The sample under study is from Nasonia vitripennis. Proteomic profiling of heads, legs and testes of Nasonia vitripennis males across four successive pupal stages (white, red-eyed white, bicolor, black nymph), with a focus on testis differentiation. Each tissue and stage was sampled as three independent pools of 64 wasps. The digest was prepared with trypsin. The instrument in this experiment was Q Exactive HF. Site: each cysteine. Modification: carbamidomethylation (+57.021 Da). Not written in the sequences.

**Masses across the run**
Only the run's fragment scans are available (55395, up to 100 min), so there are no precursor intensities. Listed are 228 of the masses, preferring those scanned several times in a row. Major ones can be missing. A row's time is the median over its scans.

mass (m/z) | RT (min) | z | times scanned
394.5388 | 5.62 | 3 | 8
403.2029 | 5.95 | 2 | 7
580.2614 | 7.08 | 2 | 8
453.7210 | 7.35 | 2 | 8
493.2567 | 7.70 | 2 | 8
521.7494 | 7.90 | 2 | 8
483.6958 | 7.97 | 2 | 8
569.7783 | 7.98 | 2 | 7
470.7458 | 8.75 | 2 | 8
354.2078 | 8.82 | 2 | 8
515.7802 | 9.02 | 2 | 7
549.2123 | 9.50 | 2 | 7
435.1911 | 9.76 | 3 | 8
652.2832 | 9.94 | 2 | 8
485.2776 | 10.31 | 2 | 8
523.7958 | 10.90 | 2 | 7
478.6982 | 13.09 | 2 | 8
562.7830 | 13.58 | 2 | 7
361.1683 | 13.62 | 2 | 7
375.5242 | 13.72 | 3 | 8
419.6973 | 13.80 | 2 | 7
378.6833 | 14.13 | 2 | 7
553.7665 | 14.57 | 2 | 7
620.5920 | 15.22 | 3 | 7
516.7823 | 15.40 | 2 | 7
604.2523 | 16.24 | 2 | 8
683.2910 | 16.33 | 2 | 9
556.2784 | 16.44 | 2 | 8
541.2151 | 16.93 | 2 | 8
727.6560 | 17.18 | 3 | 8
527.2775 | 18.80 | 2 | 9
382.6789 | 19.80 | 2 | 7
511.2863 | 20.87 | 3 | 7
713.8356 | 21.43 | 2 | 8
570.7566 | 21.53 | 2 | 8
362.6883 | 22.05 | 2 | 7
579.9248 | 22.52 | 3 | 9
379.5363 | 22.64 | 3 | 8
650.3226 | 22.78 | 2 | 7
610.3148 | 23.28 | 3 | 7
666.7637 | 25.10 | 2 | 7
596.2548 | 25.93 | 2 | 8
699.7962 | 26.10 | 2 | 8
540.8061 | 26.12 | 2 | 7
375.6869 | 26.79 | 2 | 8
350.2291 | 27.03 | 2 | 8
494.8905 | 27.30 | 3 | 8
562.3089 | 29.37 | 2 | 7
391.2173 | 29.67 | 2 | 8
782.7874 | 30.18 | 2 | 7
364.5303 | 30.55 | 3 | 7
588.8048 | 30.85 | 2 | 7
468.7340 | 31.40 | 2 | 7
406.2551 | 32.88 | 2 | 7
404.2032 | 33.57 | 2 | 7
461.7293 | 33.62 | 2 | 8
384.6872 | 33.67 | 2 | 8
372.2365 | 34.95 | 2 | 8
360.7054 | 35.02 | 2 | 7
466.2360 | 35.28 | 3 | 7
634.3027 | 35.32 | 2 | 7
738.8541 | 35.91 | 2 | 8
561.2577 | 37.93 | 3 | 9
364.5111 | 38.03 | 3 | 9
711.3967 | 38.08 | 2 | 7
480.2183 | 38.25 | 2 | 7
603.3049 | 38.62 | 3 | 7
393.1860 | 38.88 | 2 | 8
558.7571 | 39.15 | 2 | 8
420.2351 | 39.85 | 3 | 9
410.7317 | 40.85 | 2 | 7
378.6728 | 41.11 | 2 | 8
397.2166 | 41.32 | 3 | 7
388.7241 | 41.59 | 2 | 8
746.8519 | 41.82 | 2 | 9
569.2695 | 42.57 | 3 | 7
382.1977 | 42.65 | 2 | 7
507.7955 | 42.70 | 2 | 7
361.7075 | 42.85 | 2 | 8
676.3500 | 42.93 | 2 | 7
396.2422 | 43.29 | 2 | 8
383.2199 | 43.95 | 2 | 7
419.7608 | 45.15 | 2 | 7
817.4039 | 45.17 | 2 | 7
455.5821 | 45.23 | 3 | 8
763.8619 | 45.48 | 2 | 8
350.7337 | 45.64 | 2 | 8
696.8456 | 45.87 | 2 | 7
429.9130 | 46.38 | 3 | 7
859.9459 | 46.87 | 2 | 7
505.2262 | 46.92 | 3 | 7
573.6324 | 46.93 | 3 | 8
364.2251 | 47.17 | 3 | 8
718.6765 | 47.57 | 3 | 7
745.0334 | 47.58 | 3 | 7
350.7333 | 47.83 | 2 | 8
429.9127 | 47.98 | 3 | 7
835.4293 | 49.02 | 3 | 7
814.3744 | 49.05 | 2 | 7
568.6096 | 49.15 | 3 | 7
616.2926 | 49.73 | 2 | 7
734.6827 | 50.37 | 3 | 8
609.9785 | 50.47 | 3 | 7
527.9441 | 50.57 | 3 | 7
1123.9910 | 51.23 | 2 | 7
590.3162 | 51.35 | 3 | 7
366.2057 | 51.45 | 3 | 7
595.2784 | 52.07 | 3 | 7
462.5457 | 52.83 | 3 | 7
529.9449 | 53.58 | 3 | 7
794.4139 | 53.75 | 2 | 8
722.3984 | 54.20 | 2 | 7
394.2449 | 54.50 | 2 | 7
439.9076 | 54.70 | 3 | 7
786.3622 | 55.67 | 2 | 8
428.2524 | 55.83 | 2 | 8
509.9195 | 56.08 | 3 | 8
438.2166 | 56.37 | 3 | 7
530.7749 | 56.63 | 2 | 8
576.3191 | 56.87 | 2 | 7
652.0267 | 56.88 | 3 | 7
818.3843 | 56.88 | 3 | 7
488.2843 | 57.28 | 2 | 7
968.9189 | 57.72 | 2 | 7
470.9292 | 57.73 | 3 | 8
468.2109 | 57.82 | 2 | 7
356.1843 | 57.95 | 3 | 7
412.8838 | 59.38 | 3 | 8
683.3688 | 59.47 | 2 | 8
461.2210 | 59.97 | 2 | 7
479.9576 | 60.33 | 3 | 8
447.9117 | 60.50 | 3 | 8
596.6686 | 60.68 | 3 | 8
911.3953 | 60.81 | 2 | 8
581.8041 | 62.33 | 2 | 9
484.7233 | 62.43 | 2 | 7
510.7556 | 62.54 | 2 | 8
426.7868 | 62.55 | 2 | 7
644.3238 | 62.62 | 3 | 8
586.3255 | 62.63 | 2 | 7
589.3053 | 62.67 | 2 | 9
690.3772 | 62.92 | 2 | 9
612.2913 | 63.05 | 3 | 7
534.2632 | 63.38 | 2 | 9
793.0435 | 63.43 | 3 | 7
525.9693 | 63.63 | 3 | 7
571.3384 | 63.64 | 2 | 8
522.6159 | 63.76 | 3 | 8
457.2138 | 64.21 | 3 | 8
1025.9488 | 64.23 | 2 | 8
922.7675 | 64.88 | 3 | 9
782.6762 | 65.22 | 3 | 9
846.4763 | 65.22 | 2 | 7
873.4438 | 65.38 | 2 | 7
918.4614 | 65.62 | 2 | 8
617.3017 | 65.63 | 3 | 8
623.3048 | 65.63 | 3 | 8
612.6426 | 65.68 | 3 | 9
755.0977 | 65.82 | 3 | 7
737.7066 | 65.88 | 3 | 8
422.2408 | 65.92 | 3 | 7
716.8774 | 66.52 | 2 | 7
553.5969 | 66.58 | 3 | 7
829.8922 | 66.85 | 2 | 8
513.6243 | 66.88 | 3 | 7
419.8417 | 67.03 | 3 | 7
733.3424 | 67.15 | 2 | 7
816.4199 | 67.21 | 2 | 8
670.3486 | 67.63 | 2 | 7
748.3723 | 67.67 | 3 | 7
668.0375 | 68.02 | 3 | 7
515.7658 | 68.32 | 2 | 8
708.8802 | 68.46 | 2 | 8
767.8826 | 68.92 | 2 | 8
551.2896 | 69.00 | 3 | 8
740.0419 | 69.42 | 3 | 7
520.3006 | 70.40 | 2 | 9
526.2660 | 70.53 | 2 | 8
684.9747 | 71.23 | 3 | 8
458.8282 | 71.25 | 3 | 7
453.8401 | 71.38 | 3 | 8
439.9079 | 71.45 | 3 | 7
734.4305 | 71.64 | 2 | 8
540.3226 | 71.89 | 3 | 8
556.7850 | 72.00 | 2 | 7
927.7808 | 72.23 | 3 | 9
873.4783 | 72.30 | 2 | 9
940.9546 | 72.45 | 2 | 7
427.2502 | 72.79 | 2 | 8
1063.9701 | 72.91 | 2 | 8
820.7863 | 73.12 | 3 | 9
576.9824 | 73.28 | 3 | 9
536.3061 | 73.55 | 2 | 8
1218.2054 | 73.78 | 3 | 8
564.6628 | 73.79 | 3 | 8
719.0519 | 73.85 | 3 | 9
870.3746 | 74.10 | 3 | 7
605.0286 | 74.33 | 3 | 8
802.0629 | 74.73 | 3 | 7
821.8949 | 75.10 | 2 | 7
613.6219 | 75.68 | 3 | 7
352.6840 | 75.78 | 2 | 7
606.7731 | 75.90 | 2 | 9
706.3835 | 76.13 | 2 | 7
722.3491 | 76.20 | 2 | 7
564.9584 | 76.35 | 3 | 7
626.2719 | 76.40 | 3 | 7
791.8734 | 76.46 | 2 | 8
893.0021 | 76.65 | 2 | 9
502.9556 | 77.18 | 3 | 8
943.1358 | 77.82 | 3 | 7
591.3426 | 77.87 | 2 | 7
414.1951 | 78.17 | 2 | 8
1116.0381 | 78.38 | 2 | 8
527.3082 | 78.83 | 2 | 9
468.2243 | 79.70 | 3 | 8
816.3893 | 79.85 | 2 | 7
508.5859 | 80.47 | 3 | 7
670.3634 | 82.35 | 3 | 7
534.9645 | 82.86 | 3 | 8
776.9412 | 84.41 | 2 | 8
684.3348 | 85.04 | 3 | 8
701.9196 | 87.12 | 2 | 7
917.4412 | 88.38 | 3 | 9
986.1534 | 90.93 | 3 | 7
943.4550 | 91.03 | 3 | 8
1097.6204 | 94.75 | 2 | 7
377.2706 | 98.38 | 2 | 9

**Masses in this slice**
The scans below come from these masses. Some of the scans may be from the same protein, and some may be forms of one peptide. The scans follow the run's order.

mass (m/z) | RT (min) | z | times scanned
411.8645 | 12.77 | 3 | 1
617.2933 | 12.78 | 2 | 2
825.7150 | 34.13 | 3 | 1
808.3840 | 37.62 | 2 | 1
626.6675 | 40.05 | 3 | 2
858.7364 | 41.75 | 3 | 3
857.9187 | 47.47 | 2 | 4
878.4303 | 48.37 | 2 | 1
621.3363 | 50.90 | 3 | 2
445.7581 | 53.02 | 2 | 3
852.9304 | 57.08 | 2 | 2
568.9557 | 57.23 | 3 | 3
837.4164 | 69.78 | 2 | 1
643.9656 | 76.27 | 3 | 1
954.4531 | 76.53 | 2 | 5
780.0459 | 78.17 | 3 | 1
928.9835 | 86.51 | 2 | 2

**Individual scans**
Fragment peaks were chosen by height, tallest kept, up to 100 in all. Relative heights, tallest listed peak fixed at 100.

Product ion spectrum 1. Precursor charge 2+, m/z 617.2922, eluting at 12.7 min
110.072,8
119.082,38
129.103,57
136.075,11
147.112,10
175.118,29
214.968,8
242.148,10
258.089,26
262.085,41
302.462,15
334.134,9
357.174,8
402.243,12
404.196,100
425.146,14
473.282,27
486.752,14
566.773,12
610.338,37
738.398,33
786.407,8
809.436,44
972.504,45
Likeliest peptide: TCYAQHAQVR (0.99)
Identified fragments:
- 110.072: imm H
- 136.075: imm Y
- 175.118: y1
- 262.085: b2
- 402.243: y3
- 425.146: b3
- 473.282: y4
- 486.752: y8++
- 566.773: y9++
- 610.338: y5
- 738.398: y6
- 809.436: y7
- 972.504: y8

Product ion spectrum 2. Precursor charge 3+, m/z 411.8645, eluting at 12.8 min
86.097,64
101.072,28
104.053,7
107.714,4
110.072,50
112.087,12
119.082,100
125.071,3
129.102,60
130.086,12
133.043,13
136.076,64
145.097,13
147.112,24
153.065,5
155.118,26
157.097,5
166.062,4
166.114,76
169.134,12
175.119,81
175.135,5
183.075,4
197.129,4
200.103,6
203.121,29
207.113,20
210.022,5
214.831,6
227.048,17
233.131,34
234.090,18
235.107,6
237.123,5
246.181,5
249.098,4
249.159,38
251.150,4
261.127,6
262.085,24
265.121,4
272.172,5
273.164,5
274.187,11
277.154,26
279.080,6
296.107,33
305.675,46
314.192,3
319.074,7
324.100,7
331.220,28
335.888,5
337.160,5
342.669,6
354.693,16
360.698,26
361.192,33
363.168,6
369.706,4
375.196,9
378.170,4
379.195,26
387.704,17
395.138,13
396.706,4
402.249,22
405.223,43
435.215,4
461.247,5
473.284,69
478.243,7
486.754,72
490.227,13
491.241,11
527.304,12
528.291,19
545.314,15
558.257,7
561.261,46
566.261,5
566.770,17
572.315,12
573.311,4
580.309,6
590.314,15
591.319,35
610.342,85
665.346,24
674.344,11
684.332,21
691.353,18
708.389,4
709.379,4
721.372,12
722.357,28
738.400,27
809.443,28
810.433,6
The same neutral mass as scan 1, at another charge and at about the same time. Shared peaks include scan 1's y1, y3, y4, y5, y6, y7, y8++ and y9++.
Likeliest peptide: TCYAQHAQVR (0.99)
Identified fragments:
- 101.072: imm Q
- 110.072: imm H
- 112.087: imm R-NH3
- 133.043: imm C(cam)
- 136.076: imm Y
- 175.119: y1
- 234.090: a2
- 262.085: b2
- 274.187: y2
- 305.675: y5++
- 337.160: int. AQH
- 361.192: y6-NH3++
- 363.168: int. YAQ
- 369.706: y6++
- 395.138: int. CYA
- 396.706: y7-NH3++
- 402.249: y3
- 405.223: y7++
- 473.284: y4
- 478.243: y8-NH3++
- 486.754: y8++
- 558.257: y9-NH3++
- 566.770: y9++
- 610.342: y5
- 721.372: y6-NH3
- 738.400: y6
- 809.443: y7

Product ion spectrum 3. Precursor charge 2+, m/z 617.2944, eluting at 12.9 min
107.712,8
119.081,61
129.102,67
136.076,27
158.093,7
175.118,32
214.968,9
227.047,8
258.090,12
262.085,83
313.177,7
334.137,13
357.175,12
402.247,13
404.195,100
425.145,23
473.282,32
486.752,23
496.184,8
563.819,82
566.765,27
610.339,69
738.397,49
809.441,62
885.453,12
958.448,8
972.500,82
Same neutral mass as scan 2, at another charge and at about the same time. Recurring here: that scan's y1, y3, y4, y5, y6, y7, y8++ and y9++.
Likeliest peptide: TCYAQHAQVR (0.99)
Identified fragments:
- 136.076: imm Y
- 158.093: y1-NH3
- 175.118: y1
- 262.085: b2
- 402.247: y3
- 425.145: b3
- 473.282: y4
- 486.752: y8++
- 496.184: b4
- 566.765: y9++
- 610.339: y5
- 738.397: y6
- 809.441: y7
- 972.500: y8

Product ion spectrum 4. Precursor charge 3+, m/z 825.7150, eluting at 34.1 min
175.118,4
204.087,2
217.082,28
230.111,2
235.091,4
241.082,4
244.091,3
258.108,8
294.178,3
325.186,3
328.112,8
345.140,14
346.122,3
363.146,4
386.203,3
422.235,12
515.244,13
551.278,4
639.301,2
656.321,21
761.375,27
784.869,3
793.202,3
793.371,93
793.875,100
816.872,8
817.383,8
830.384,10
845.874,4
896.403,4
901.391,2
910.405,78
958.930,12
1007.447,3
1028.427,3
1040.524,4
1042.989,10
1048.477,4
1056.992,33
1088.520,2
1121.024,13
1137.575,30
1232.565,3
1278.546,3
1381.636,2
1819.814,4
Likeliest peptide: GGEGGETGSKVERPEGYEPPVQES (0.90)
Identified fragments:
- 217.082: y2-H2O
- 235.091: y2
- 244.091: b3
- 294.178: int. PPV
- 325.186: int. PVQ
- 345.140: y3-H2O
- 346.122: y3-NH3
- 363.146: y3
- 422.235: int. PPVQ
- 551.278: int. PPVQE
- 639.301: y6-NH3
- 656.321: y6
- 845.874: b17++
- 901.391: b18-H2O++
- 910.405: b18++
- 958.930: b19++
- 1007.447: b20++
- 1048.477: b21-NH3++
- 1056.992: b21++
- 1121.024: b22++
- 1819.814: b18

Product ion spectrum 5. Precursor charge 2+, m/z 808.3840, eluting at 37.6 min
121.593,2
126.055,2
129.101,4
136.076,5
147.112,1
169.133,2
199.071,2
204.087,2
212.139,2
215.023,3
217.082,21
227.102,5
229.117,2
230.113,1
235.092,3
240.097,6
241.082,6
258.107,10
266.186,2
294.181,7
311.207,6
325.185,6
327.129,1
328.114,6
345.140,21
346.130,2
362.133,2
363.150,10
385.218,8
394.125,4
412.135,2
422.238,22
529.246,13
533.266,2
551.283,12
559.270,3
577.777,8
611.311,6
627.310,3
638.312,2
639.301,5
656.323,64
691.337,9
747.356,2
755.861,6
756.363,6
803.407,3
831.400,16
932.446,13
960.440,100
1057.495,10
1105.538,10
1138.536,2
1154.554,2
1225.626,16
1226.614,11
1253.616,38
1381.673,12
Compared with scan 4, this peptide measures about 859.37 Da lighter. The peaks in common include that scan's y2, y3 and y6. Shifted by that mass, divided by the ion's charge: scan 4's b18 to 960.440 (b8 here), b19++ to 529.246 (b9++ here), b21++ to 627.310 (b11++ here), b22++ to 691.337 (b12++ here).
Likeliest peptide: VERPEGYEPPVQES (0.99)
Identified fragments:
- 136.076: imm Y
- 217.082: y2-H2O
- 227.102: int. PE
- 229.117: b2
- 230.113: int. QE-CO
- 235.092: y2
- 240.097: int. QE-H2O
- 258.107: int. QE
- 294.181: int. PPV
- 325.185: int. PVQ
- 345.140: y3-H2O
- 363.150: y3
- 385.218: b3
- 422.238: int. PPVQ
- 529.246: b9++
- 551.283: int. PPVQE
- 559.270: y5
- 577.777: b10++
- 611.311: b5
- 627.310: b11++
- 638.312: y6-H2O
- 639.301: y6-NH3
- 656.323: y6
- 691.337: b12++
- 755.861: b13++
- 756.363: b13++ isotope
- 803.407: a7
- 831.400: b7
- 932.446: a8
- 960.440: b8
- 1057.495: b9
- 1154.554: b10
- 1253.616: b11
- 1381.673: b12

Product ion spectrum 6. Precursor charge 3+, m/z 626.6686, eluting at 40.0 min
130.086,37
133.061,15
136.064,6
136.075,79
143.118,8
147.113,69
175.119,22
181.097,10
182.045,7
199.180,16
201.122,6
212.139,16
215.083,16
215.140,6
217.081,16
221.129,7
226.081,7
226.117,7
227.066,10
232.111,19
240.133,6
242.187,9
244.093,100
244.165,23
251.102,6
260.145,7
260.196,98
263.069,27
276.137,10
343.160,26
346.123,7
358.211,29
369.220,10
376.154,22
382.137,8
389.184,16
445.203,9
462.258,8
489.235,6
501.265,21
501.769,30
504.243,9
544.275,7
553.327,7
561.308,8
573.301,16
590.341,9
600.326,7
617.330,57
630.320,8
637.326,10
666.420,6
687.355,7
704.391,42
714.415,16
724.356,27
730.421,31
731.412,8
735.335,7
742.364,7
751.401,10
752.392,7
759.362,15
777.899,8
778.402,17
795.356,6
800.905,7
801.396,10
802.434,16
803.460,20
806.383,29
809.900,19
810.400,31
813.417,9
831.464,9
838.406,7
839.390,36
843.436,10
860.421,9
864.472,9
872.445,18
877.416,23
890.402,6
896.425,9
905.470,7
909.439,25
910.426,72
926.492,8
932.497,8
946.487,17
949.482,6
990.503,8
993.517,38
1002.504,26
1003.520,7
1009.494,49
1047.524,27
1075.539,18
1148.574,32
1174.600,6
Likeliest peptide: KM(ox)VELITDEVNKSDLK (0.99)
Identified fragments:
- 130.086: y1-NH3
- 147.113: y1
- 212.139: b2-CH4SO
- 242.187: y2-H2O
- 260.196: y2
- 276.137: b2
- 343.160: int. EVN
- 346.123: int. TDE
- 376.154: int. M(ox)VE
- 445.203: int. NKSD
- 462.258: y4
- 489.235: int. M(ox)VEL
- 504.243: b4
- 590.341: y5
- 617.330: b5
- 666.420: b6-CH4SO
- 704.391: y6
- 730.421: b6
- 752.392: b13++
- 800.905: b14-H2O++
- 801.396: b14-NH3++
- 803.460: y7
- 809.900: b14++
- 810.400: b14++ isotope
- 831.464: b7
- 932.497: y8
- 946.487: b8
- 1047.524: y9
- 1075.539: b9
- 1148.574: y10
- 1174.600: b10

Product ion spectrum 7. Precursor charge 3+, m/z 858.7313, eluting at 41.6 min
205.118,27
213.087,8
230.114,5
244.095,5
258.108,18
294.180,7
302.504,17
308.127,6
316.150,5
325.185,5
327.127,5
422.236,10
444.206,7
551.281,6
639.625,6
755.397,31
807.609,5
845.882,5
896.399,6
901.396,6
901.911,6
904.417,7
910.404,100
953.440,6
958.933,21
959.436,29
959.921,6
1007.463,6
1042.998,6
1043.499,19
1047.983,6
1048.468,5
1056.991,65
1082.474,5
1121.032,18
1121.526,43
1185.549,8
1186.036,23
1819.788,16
Compared with scan 4, the neutral mass is about 99.05 Da heavier. Shared peaks include that scan's b3, b17++, b18, b18++, b19++, b20++, b21++ and b22++.
Likeliest peptide: GGEGGETGSKVERPEGYEPPVQESV (0.90)
Identified fragments:
- 205.118: y2
- 230.114: int. QE-CO
- 244.095: b3
- 258.108: int. QE
- 294.180: int. PPV
- 316.150: y3-H2O
- 325.185: int. PVQ
- 422.236: int. PPVQ
- 444.206: y4-H2O
- 551.281: int. PPVQE
- 755.397: y7
- 845.882: b17++
- 901.396: b18-H2O++
- 901.911: b18-NH3++
- 910.404: b18++
- 958.933: b19++
- 959.436: b11
- 1007.463: b20++
- 1047.983: b21-H2O++
- 1048.468: b21-NH3++
- 1056.991: b21++
- 1121.032: b22++
- 1121.526: b22++ isotope
- 1185.549: b23++
- 1819.788: b18

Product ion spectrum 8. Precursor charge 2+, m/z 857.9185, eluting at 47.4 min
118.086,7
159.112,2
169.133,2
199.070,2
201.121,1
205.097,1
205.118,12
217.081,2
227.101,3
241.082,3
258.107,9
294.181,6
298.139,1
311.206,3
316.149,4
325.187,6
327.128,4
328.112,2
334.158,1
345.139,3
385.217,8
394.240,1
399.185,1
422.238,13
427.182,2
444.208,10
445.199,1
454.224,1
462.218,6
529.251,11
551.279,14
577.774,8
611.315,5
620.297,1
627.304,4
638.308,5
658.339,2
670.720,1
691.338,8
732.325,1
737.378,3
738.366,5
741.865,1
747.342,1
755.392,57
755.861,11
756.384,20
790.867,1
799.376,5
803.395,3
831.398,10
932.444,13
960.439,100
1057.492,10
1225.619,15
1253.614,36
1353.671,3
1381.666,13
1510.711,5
Against scan 5, the neutral mass is about 99.07 Da heavier. The peaks in common include that scan's b9, b9++, b10++, b11, b11++, b12, b12++ and b13++. Moved by the same mass: scan 5's y2 to 334.158 (y3 here), y3 to 462.218 (y4 here), y5 to 658.339 (y6 here), y6 to 755.392 (y7 here).
Likeliest peptide: VERPEGYEPPVQESV (0.99)
Identified fragments:
- 118.086: y1
- 199.070: int. ES-H2O
- 201.121: a2
- 205.118: y2
- 217.081: int. ES
- 227.101: int. PE
- 258.107: int. QE
- 294.181: int. PPV
- 316.149: y3-H2O
- 325.187: int. PVQ
- 327.128: int. QES-H2O
- 334.158: y3
- 345.139: int. QES
- 385.217: b3
- 422.238: int. PPVQ
- 444.208: y4-H2O
- 462.218: y4
- 529.251: b9++
- 551.279: int. PPVQE
- 577.774: b10++
- 611.315: b5
- 627.304: b11++
- 638.308: int. PPVQES
- 658.339: y6
- 691.338: b12++
- 737.378: y7-H2O
- 738.366: y7-NH3
- 747.342: b13-NH3++
- 755.392: y7
- 755.861: b13++
- 790.867: b14-NH3++
- 799.376: b14++
- 831.398: b7
- 932.444: a8
- 960.439: b8
- 1057.492: b9
- 1225.619: a11
- 1253.614: b11
- 1353.671: a12
- 1381.666: b12
- 1510.711: b13

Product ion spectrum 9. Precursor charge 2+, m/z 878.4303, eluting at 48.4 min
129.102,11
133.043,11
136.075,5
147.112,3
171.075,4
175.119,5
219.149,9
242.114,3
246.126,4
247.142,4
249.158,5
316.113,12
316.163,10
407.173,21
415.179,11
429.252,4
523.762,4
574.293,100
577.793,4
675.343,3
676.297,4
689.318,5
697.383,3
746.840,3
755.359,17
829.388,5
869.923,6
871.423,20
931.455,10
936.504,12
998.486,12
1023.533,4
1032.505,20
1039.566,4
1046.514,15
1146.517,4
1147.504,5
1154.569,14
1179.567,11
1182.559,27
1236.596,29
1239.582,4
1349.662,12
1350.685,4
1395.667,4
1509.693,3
Likeliest peptide: VFCIGFTNKDPQSSR (0.99)
Identified fragments:
- 133.043: imm C(cam)
- 175.119: y1
- 219.149: a2
- 247.142: b2
- 407.173: b3
- 574.293: y5
- 675.343: y12++
- 689.318: y6
- 746.840: y13-NH3++
- 755.359: y13++
- 931.455: y8
- 1032.505: y9
- 1154.569: a10
- 1179.567: y10
- 1182.559: b10
- 1236.596: y11
- 1349.662: y12
- 1509.693: y13

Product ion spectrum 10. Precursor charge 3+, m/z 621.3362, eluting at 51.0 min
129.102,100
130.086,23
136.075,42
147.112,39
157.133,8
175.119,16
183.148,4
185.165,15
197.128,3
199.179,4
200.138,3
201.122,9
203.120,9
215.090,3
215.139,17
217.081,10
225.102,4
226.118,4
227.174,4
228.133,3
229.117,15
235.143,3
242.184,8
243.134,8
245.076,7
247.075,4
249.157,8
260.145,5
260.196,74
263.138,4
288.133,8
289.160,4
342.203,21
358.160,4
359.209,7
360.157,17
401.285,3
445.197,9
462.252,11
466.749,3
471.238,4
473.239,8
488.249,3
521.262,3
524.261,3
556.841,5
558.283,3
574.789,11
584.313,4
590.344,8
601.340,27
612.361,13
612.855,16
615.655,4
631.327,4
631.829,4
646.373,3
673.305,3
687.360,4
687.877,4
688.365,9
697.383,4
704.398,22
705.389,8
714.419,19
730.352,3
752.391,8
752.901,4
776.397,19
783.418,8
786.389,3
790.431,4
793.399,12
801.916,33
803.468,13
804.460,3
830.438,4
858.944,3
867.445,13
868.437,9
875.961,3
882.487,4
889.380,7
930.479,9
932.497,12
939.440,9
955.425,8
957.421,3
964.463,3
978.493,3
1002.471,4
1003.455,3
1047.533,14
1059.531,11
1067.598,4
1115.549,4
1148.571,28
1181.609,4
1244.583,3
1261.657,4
Against scan 6, the neutral mass is about 16.00 Da lighter. The peaks in common include scan 6's y2, y4, y5, y6, y7, y8, y9 and y10. Moved by the same mass: scan 6's b2 to 260.145, b4 to 488.249, b5 to 601.340, b6 to 714.419, b8 to 930.479.
Likeliest peptide: KMVELITDEVNKSDLK (0.99)
Identified fragments:
- 129.102: y1-H2O
- 130.086: y1-NH3
- 147.112: y1
- 197.128: int. IT-H2O
- 199.179: int. LI-CO
- 201.122: int. VE-CO
- 215.139: int. IT
- 217.081: int. TD
- 227.174: int. LI
- 229.117: int. VE
- 242.184: y2-H2O
- 243.134: int. EL
- 245.076: int. DE
- 260.145: b2
- 260.196: y2
- 359.209: b3
- 360.157: int. MVE
- 462.252: y4
- 466.749: y8++
- 473.239: int. MVEL
- 488.249: b4
- 521.262: b9-H2O++
- 524.261: y9++
- 574.789: y10++
- 584.313: b5-NH3
- 590.344: y5
- 601.340: b5
- 615.655: p-NH3+++
- 631.327: y11++
- 631.829: y11++ isotope
- 687.360: y6-NH3
- 687.877: y12++
- 697.383: b6-NH3
- 704.398: y6
- 714.419: b6
- 752.391: y13++
- 793.399: b14-NH3++
- 801.916: b14++
- 803.468: y7
- 858.944: y15-NH3++
- 867.445: y15++
- 930.479: b8
- 932.497: y8
- 1047.533: y9
- 1059.531: b9
- 1148.571: y10
- 1261.657: y11

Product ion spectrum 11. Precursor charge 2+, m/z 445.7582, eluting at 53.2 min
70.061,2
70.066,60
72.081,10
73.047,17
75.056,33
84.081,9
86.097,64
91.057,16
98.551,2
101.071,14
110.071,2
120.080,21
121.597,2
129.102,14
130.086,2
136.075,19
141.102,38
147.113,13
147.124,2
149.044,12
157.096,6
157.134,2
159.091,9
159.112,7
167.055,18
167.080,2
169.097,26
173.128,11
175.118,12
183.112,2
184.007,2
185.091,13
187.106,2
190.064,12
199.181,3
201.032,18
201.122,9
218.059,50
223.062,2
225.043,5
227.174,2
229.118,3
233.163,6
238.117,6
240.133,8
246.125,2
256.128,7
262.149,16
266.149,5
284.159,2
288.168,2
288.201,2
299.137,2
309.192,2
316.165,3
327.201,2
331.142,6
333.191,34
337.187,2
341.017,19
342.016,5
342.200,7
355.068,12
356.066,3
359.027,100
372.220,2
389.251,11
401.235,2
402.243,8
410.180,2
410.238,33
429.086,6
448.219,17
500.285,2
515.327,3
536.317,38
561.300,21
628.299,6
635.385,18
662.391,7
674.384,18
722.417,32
Likeliest peptide: APSVFTLR (0.99)
Identified fragments:
- 70.066: imm P
- 72.081: imm V
- 86.097: imm L/I
- 120.080: imm F
- 141.102: a2
- 169.097: b2
- 175.118: y1
- 238.117: b3-H2O
- 256.128: b3
- 266.149: int. PSV-H2O
- 284.159: int. PSV
- 288.201: y2
- 309.192: y5-H2O++
- 337.187: b4-H2O
- 372.220: y3-NH3
- 389.251: y3
- 401.235: y7-H2O++
- 410.238: y7++
- 536.317: y4
- 635.385: y5
- 722.417: y6
Likely also present: GCIIDWK, 2+, precursor 446.22. Ions: y1 147.113, b2 218.059, b3 331.142, y2 333.191, y3 448.219, y4 561.300, y5 674.384

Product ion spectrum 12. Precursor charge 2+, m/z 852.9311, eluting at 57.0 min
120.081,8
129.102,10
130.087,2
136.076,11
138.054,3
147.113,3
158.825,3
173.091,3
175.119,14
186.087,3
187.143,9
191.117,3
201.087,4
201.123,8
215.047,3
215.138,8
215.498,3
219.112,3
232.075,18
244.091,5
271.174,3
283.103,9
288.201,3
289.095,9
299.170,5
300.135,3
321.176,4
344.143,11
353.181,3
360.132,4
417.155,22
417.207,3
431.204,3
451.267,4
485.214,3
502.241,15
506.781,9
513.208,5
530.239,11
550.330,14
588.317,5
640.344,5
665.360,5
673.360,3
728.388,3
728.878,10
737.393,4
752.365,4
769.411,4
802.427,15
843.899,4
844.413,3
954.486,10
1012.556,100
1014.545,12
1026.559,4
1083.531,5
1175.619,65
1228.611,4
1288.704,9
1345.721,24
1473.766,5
Likeliest peptide: ACQGIYPLHDVYIR (0.99)
Identified fragments:
- 136.076: imm Y
- 175.119: y1
- 186.087: int. QG
- 232.075: b2
- 271.174: y2-NH3
- 288.201: y2
- 289.095: int. CQ
- 299.170: int. QGI
- 360.132: b3
- 417.155: b4
- 451.267: y3
- 502.241: a5
- 506.781: y8++
- 513.208: b5-NH3
- 530.239: b5
- 550.330: y4
- 588.317: y9++
- 665.360: y5
- 673.360: y11++
- 728.388: y12-H2O++
- 728.878: y12-NH3++
- 737.393: y12++
- 802.427: y6
- 844.413: p-NH3++
- 1012.556: y8
- 1175.619: y9
- 1288.704: y10
- 1345.721: y11

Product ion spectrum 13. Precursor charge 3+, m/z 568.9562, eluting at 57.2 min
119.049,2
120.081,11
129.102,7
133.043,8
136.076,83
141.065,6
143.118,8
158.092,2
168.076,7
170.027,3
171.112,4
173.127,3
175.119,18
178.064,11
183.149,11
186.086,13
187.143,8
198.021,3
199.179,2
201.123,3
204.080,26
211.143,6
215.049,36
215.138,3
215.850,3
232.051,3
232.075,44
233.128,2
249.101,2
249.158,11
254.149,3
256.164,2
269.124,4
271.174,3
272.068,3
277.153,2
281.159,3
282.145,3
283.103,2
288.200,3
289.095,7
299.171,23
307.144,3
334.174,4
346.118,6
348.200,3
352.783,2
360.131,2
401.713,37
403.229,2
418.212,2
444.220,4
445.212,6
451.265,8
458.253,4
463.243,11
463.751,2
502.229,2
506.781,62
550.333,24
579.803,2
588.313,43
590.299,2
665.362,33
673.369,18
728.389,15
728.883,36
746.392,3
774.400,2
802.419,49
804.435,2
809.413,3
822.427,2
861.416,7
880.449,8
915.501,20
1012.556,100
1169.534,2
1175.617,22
The same neutral mass as scan 12, in a different charge state and at about the same time. Shared peaks include scan 12's y4, y5, y6, y8, y8++, y9, y9++ and y11++.
Likeliest peptide: ACQGIYPLHDVYIR (0.99)
Identified fragments:
- 133.043: imm C(cam)
- 136.076: imm Y
- 143.118: int. GI-CO
- 158.092: y1-NH3
- 171.112: int. GI
- 175.119: y1
- 183.149: int. PL-CO
- 186.086: int. QG
- 204.080: a2
- 211.143: int. PL
- 232.075: b2
- 249.158: int. IY-CO
- 271.174: y2-NH3
- 277.153: int. IY
- 288.200: y2
- 289.095: int. CQ
- 299.171: int. QGI
- 334.174: int. GIY
- 346.118: int. CQG
- 348.200: int. PLH
- 360.131: b3
- 401.713: y6++
- 451.265: y3
- 458.253: y7++
- 506.781: y8++
- 550.333: y4
- 579.803: y9-NH3++
- 588.313: y9++
- 665.362: y5
- 673.369: y11++
- 728.389: y12-H2O++
- 728.883: y12-NH3++
- 802.419: y6
- 915.501: y7
- 1012.556: y8
- 1175.617: y9

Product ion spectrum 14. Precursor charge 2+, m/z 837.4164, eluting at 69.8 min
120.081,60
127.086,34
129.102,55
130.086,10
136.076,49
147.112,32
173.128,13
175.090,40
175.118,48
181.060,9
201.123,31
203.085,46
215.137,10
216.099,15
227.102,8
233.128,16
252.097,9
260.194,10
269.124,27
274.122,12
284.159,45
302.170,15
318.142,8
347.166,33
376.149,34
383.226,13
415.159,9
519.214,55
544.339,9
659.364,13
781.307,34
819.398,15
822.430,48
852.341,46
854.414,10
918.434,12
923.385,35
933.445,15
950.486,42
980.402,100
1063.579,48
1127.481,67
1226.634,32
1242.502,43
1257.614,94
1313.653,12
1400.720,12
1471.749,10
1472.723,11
Likeliest peptide: AMASSYLQYDNLGIK (0.99)
Identified fragments:
- 129.102: y1-H2O
- 130.086: y1-NH3
- 136.076: imm Y
- 147.112: y1
- 175.090: a2
- 203.085: b2
- 260.194: y2
- 274.122: b3
- 544.339: y5
- 659.364: y6
- 822.430: y7
- 933.445: y8-NH3
- 950.486: y8
- 1063.579: y9
- 1226.634: y10
- 1313.653: y11
- 1400.720: y12
- 1471.749: y13
Likely also present: NGPYDFGAAFDGDGDR, 2+, precursor 837.35. Ions: y1 175.118, b3 269.124, y3 347.166, y5 519.214, y7 781.307, y8 852.341, y9 923.385, y10 980.402, y12 1242.502

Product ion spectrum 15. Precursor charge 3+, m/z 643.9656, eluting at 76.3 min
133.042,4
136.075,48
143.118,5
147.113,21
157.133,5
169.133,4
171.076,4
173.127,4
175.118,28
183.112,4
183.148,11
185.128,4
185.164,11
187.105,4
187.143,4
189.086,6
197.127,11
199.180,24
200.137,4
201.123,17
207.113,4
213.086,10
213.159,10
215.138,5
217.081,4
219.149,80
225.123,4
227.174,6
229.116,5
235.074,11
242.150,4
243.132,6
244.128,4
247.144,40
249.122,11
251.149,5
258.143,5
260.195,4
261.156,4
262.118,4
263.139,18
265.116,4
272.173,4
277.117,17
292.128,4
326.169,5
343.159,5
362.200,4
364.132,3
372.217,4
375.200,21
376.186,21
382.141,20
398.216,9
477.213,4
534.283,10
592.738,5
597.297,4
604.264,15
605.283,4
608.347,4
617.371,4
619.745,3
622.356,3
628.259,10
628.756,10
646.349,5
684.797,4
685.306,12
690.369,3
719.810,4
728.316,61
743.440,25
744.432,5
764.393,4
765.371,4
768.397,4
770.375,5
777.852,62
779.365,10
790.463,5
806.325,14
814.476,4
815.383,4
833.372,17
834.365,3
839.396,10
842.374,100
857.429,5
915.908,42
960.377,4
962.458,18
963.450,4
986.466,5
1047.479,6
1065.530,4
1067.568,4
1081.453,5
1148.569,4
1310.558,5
Likeliest peptide: VFEVSLADLQSDNDAER and a sodium ion in place of a proton (+21.982 Da), position not fixed by the fragments (0.90)
Identified fragments:
- 157.133: int. LA-CO
- 173.127: int. SL-CO
- 175.118: y1
- 183.112: int. SL-H2O
- 185.128: int. LA
- 187.105: int. VS
- 201.123: int. SL
- 219.149: a2
- 229.116: int. EV
- 242.150: int. LQ
- 247.144: b2
- 249.122: int. FE-CO
- 277.117: int. FE
- 375.200: y3
- 376.186: b3
- 592.738: y10++
- 604.264: y5
- 619.745: y11-NH3++
- 628.259: y11++
- 628.756: y11++ isotope
- 684.797: y12++
- 719.810: y13-NH3++
- 728.316: y13++
- 777.852: y14++
- 806.325: y7
- 833.372: y15-H2O++
- 842.374: y15++
- 915.908: y16++
- 1047.479: y9

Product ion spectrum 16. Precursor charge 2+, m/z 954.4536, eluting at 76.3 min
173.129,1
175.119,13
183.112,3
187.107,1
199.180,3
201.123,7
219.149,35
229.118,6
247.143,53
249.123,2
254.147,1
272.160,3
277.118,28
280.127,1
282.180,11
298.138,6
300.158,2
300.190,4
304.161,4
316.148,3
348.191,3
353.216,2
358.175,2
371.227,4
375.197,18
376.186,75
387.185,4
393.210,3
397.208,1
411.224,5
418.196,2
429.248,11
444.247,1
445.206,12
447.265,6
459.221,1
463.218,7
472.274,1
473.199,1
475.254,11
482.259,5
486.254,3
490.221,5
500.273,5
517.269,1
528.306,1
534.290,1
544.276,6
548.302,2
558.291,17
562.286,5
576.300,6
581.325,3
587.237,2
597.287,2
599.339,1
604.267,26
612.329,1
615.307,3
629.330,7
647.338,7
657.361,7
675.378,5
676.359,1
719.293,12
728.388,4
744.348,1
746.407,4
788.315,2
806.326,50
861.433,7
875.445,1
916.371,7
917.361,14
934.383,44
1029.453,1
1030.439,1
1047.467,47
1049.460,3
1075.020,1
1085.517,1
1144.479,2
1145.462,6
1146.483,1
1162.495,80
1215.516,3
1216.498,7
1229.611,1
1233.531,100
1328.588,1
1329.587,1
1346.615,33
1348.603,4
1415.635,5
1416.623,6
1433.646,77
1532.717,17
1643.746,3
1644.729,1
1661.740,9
Compared with scan 15, this peptide measures about 21.98 Da lighter. Recurring here: scan 15's b2, b3, y1, y3, y5, y7 and y9.
Likeliest peptide: VFEVSLADLQSDNDAER (0.99)
Identified fragments:
- 173.129: int. SL-CO
- 175.119: y1
- 183.112: int. SL-H2O
- 187.107: int. VS
- 201.123: int. SL
- 219.149: a2
- 229.118: int. EV
- 247.143: b2
- 249.123: int. FE-CO
- 254.147: int. SLA-H2O
- 272.160: int. SLA
- 277.118: int. FE
- 282.180: int. VSL-H2O
- 298.138: int. EVS-H2O
- 300.190: int. VSL
- 304.161: y2
- 316.148: int. EVS
- 348.191: a3
- 358.175: b3-H2O
- 371.227: int. VSLA
- 375.197: y3
- 376.186: b3
- 387.185: int. SLAD
- 463.218: int. FEVS
- 473.199: y4-NH3
- 475.254: b4
- 490.221: y4
- 534.290: a5
- 544.276: b5-H2O
- 562.286: b5
- 587.237: y5-NH3
- 604.267: y5
- 657.361: b6-H2O
- 719.293: y6
- 746.407: b7
- 788.315: y7-H2O
- 806.326: y7
- 861.433: b8
- 916.371: y8-H2O
- 917.361: y8-NH3
- 934.383: y8
- 1029.453: y9-H2O
- 1030.439: y9-NH3
- 1047.467: y9
- 1144.479: y10-H2O
- 1145.462: y10-NH3
- 1162.495: y10
- 1215.516: y11-H2O
- 1216.498: y11-NH3
- 1233.531: y11
- 1329.587: y12-NH3
- 1346.615: y12
- 1415.635: y13-H2O
- 1416.623: y13-NH3
- 1433.646: y13
- 1532.717: y14
- 1643.746: y15-H2O
- 1644.729: y15-NH3

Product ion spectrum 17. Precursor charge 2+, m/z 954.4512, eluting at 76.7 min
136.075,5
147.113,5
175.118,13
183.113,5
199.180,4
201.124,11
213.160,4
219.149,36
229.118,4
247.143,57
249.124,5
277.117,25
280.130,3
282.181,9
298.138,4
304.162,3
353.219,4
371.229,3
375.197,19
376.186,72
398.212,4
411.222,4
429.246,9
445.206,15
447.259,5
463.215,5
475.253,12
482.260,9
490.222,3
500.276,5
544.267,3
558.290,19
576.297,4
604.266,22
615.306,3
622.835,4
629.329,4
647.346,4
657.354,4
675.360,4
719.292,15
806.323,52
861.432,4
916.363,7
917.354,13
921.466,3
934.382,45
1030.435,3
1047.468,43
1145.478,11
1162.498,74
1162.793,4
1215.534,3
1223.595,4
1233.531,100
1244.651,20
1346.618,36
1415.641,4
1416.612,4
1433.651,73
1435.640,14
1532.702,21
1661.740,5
Same precursor as scan 16 and at about the same time. Shared peaks include scan 16's y7, y8, y9, y10, y11, y12, y13 and y14.
Likeliest peptide: VFEVSLADLQSDNDAER (0.99)
Identified fragments:
- 175.118: y1
- 183.113: int. SL-H2O
- 201.124: int. SL
- 219.149: a2
- 229.118: int. EV
- 247.143: b2
- 249.124: int. FE-CO
- 277.117: int. FE
- 304.162: y2
- 371.229: int. VSLA
- 375.197: y3
- 376.186: b3
- 447.259: a4
- 463.215: int. FEVS
- 475.253: b4
- 490.222: y4
- 604.266: y5
- 657.354: b6-H2O
- 675.360: b6
- 719.292: y6
- 806.323: y7
- 861.432: b8
- 916.363: y8-H2O
- 917.354: y8-NH3
- 934.382: y8
- 1030.435: y9-NH3
- 1047.468: y9
- 1145.478: y10-NH3
- 1162.498: y10
- 1233.531: y11
- 1346.618: y12
- 1415.641: y13-H2O
- 1416.612: y13-NH3
- 1433.651: y13
- 1532.702: y14
- 1661.740: y15

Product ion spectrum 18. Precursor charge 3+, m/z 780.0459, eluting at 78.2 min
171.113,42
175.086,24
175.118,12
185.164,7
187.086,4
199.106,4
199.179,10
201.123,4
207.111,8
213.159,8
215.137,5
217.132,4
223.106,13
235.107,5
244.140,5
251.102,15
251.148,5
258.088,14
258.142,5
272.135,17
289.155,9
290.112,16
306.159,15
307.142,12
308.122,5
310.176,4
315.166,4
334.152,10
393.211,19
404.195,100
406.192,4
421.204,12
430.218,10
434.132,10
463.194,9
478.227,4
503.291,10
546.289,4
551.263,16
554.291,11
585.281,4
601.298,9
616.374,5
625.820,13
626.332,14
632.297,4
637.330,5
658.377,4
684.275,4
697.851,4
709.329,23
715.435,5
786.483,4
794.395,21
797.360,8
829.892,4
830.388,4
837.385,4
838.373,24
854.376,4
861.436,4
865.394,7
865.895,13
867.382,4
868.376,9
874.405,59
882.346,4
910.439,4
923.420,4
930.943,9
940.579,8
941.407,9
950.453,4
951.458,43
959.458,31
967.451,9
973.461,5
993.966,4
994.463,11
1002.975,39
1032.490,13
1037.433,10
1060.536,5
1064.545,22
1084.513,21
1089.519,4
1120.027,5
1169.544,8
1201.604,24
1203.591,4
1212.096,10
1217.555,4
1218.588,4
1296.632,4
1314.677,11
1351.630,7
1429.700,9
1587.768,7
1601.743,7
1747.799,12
Likeliest peptide: VAYSGICGTDLHILEGTFPCK (0.99)
Identified fragments:
- 171.113: b2
- 207.111: int. AY-CO
- 223.106: int. YS-CO
- 235.107: int. AY
- 251.102: int. YS
- 251.148: int. LH
- 258.088: int. PC
- 258.142: int. SGI
- 290.112: y2-NH3
- 307.142: y2
- 308.122: int. YSG
- 393.211: a4
- 404.195: y3
- 421.204: b4
- 434.132: int. CGTD
- 478.227: b5
- 551.263: y4
- 601.298: y10++
- 709.329: y6
- 794.395: y14++
- 838.373: y7
- 865.394: y15-H2O++
- 865.895: y15-NH3++
- 874.405: y15++
- 930.943: y16++
- 950.453: y17-H2O++
- 951.458: y8
- 959.458: y17++
- 993.966: y18-H2O++
- 994.463: y18-NH3++
- 1002.975: y18++
- 1064.545: y9
- 1084.513: y19++
- 1120.027: y20++
- 1201.604: y10
- 1314.677: y11
- 1429.700: y12
- 1587.768: y14
- 1747.799: y15

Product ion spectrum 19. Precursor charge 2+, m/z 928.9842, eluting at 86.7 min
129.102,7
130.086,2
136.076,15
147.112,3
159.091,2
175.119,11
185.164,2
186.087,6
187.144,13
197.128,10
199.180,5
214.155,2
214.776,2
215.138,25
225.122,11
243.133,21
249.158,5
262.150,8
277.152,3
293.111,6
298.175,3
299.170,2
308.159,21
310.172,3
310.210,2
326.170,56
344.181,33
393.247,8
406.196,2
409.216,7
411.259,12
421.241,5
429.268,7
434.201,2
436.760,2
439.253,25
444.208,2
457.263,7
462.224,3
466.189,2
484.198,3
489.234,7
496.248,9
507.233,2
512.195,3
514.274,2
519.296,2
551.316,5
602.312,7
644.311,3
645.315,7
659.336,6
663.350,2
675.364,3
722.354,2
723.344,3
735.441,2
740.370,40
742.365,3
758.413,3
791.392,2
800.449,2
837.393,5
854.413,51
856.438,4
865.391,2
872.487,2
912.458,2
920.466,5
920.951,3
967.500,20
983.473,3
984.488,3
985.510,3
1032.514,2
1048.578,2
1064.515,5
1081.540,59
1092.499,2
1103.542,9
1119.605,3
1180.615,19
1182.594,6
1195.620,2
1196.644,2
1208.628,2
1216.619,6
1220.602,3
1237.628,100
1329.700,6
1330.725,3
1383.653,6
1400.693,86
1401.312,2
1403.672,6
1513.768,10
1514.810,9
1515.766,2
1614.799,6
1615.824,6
Likeliest peptide: ELTIYGVNINPFSFSR (0.99)
Identified fragments:
- 136.076: imm Y
- 175.119: y1
- 215.138: a2
- 225.122: b2-H2O
- 243.133: b2
- 249.158: int. IY-CO
- 262.150: y2
- 277.152: int. IY
- 326.170: b3-H2O
- 344.181: b3
- 409.216: y3
- 429.268: a4
- 434.201: int. YGVN
- 439.253: b4-H2O
- 457.263: b4
- 496.248: y4
- 602.312: b5-H2O
- 659.336: b6-H2O
- 722.354: y6-H2O
- 723.344: y6-NH3
- 740.370: y6
- 758.413: b7-H2O
- 837.393: y7-NH3
- 854.413: y7
- 920.466: p-NH3++
- 967.500: y8
- 1064.515: y9-NH3
- 1081.540: y9
- 1180.615: y10
- 1220.602: y11-NH3
- 1237.628: y11
- 1383.653: y12-NH3
- 1400.693: y12
- 1513.768: y13

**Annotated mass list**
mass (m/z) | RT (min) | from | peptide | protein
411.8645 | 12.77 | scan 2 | TCYAQHAQVR | Small ribosomal subunit protein eS1 (A0A7M7LJ09)
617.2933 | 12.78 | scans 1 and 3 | TCYAQHAQVR | Small ribosomal subunit protein eS1 (A0A7M7LJ09)
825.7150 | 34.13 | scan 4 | GGEGGETGSKVERPEGYEPPVQES | Small ribosomal subunit protein eS1 (A0A7M7LJ09)
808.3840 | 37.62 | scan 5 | VERPEGYEPPVQES | Small ribosomal subunit protein eS1 (A0A7M7LJ09)
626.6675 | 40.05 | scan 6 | KM(ox)VELITDEVNKSDLK | Small ribosomal subunit protein eS1 (A0A7M7LJ09)
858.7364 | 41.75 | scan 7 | GGEGGETGSKVERPEGYEPPVQESV | Small ribosomal subunit protein eS1 (A0A7M7LJ09)
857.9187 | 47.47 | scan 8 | VERPEGYEPPVQESV | Small ribosomal subunit protein eS1 (A0A7M7LJ09)
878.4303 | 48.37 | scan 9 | VFCIGFTNKDPQSSR | Small ribosomal subunit protein eS1 (A0A7M7LJ09)
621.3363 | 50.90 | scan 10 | KMVELITDEVNKSDLK | Small ribosomal subunit protein eS1 (A0A7M7LJ09)
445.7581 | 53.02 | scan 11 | APSVFTLR | Small ribosomal subunit protein eS1 (A0A7M7LJ09)
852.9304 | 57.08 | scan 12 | ACQGIYPLHDVYIR | Small ribosomal subunit protein eS1 (A0A7M7LJ09)
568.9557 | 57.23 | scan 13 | ACQGIYPLHDVYIR | Small ribosomal subunit protein eS1 (A0A7M7LJ09)
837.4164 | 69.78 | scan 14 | AMASSYLQYDNLGIK | Enoyl reductase (ER) domain-containing protein (A0A7M7QYC9)
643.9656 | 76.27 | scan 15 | VFEVSLADLQSDNDAER + a sodium ion in place of a proton (+21.982 Da) (site open) | Small ribosomal subunit protein eS1 (A0A7M7LJ09)
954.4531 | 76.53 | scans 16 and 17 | VFEVSLADLQSDNDAER | Small ribosomal subunit protein eS1 (A0A7M7LJ09)
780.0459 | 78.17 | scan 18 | VAYSGICGTDLHILEGTFPCK | Enoyl reductase (ER) domain-containing protein (A0A7M7QYC9)
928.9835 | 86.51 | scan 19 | ELTIYGVNINPFSFSR | Enoyl reductase (ER) domain-containing protein (A0A7M7QYC9)

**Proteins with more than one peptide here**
- Scans 1, 2, 3, 4, 5, 6, 7, 8, 9, 10, 11, 12, 13, 15, 16 and 17: 10 peptides of Small ribosomal subunit protein eS1 (100115751, A0A7M7LJ09). These scans cover residues 35-42, 66-82, 140-154, 156-165, 170-185, 203-216 and 243-267 of its 267 residues.
- Scans 14, 18 and 19: 3 peptides of Enoyl reductase (ER) domain-containing protein (100120535, A0A7M7QYC9). These scans cover residues 32-52, 277-292 and 299-313 of its 339 residues.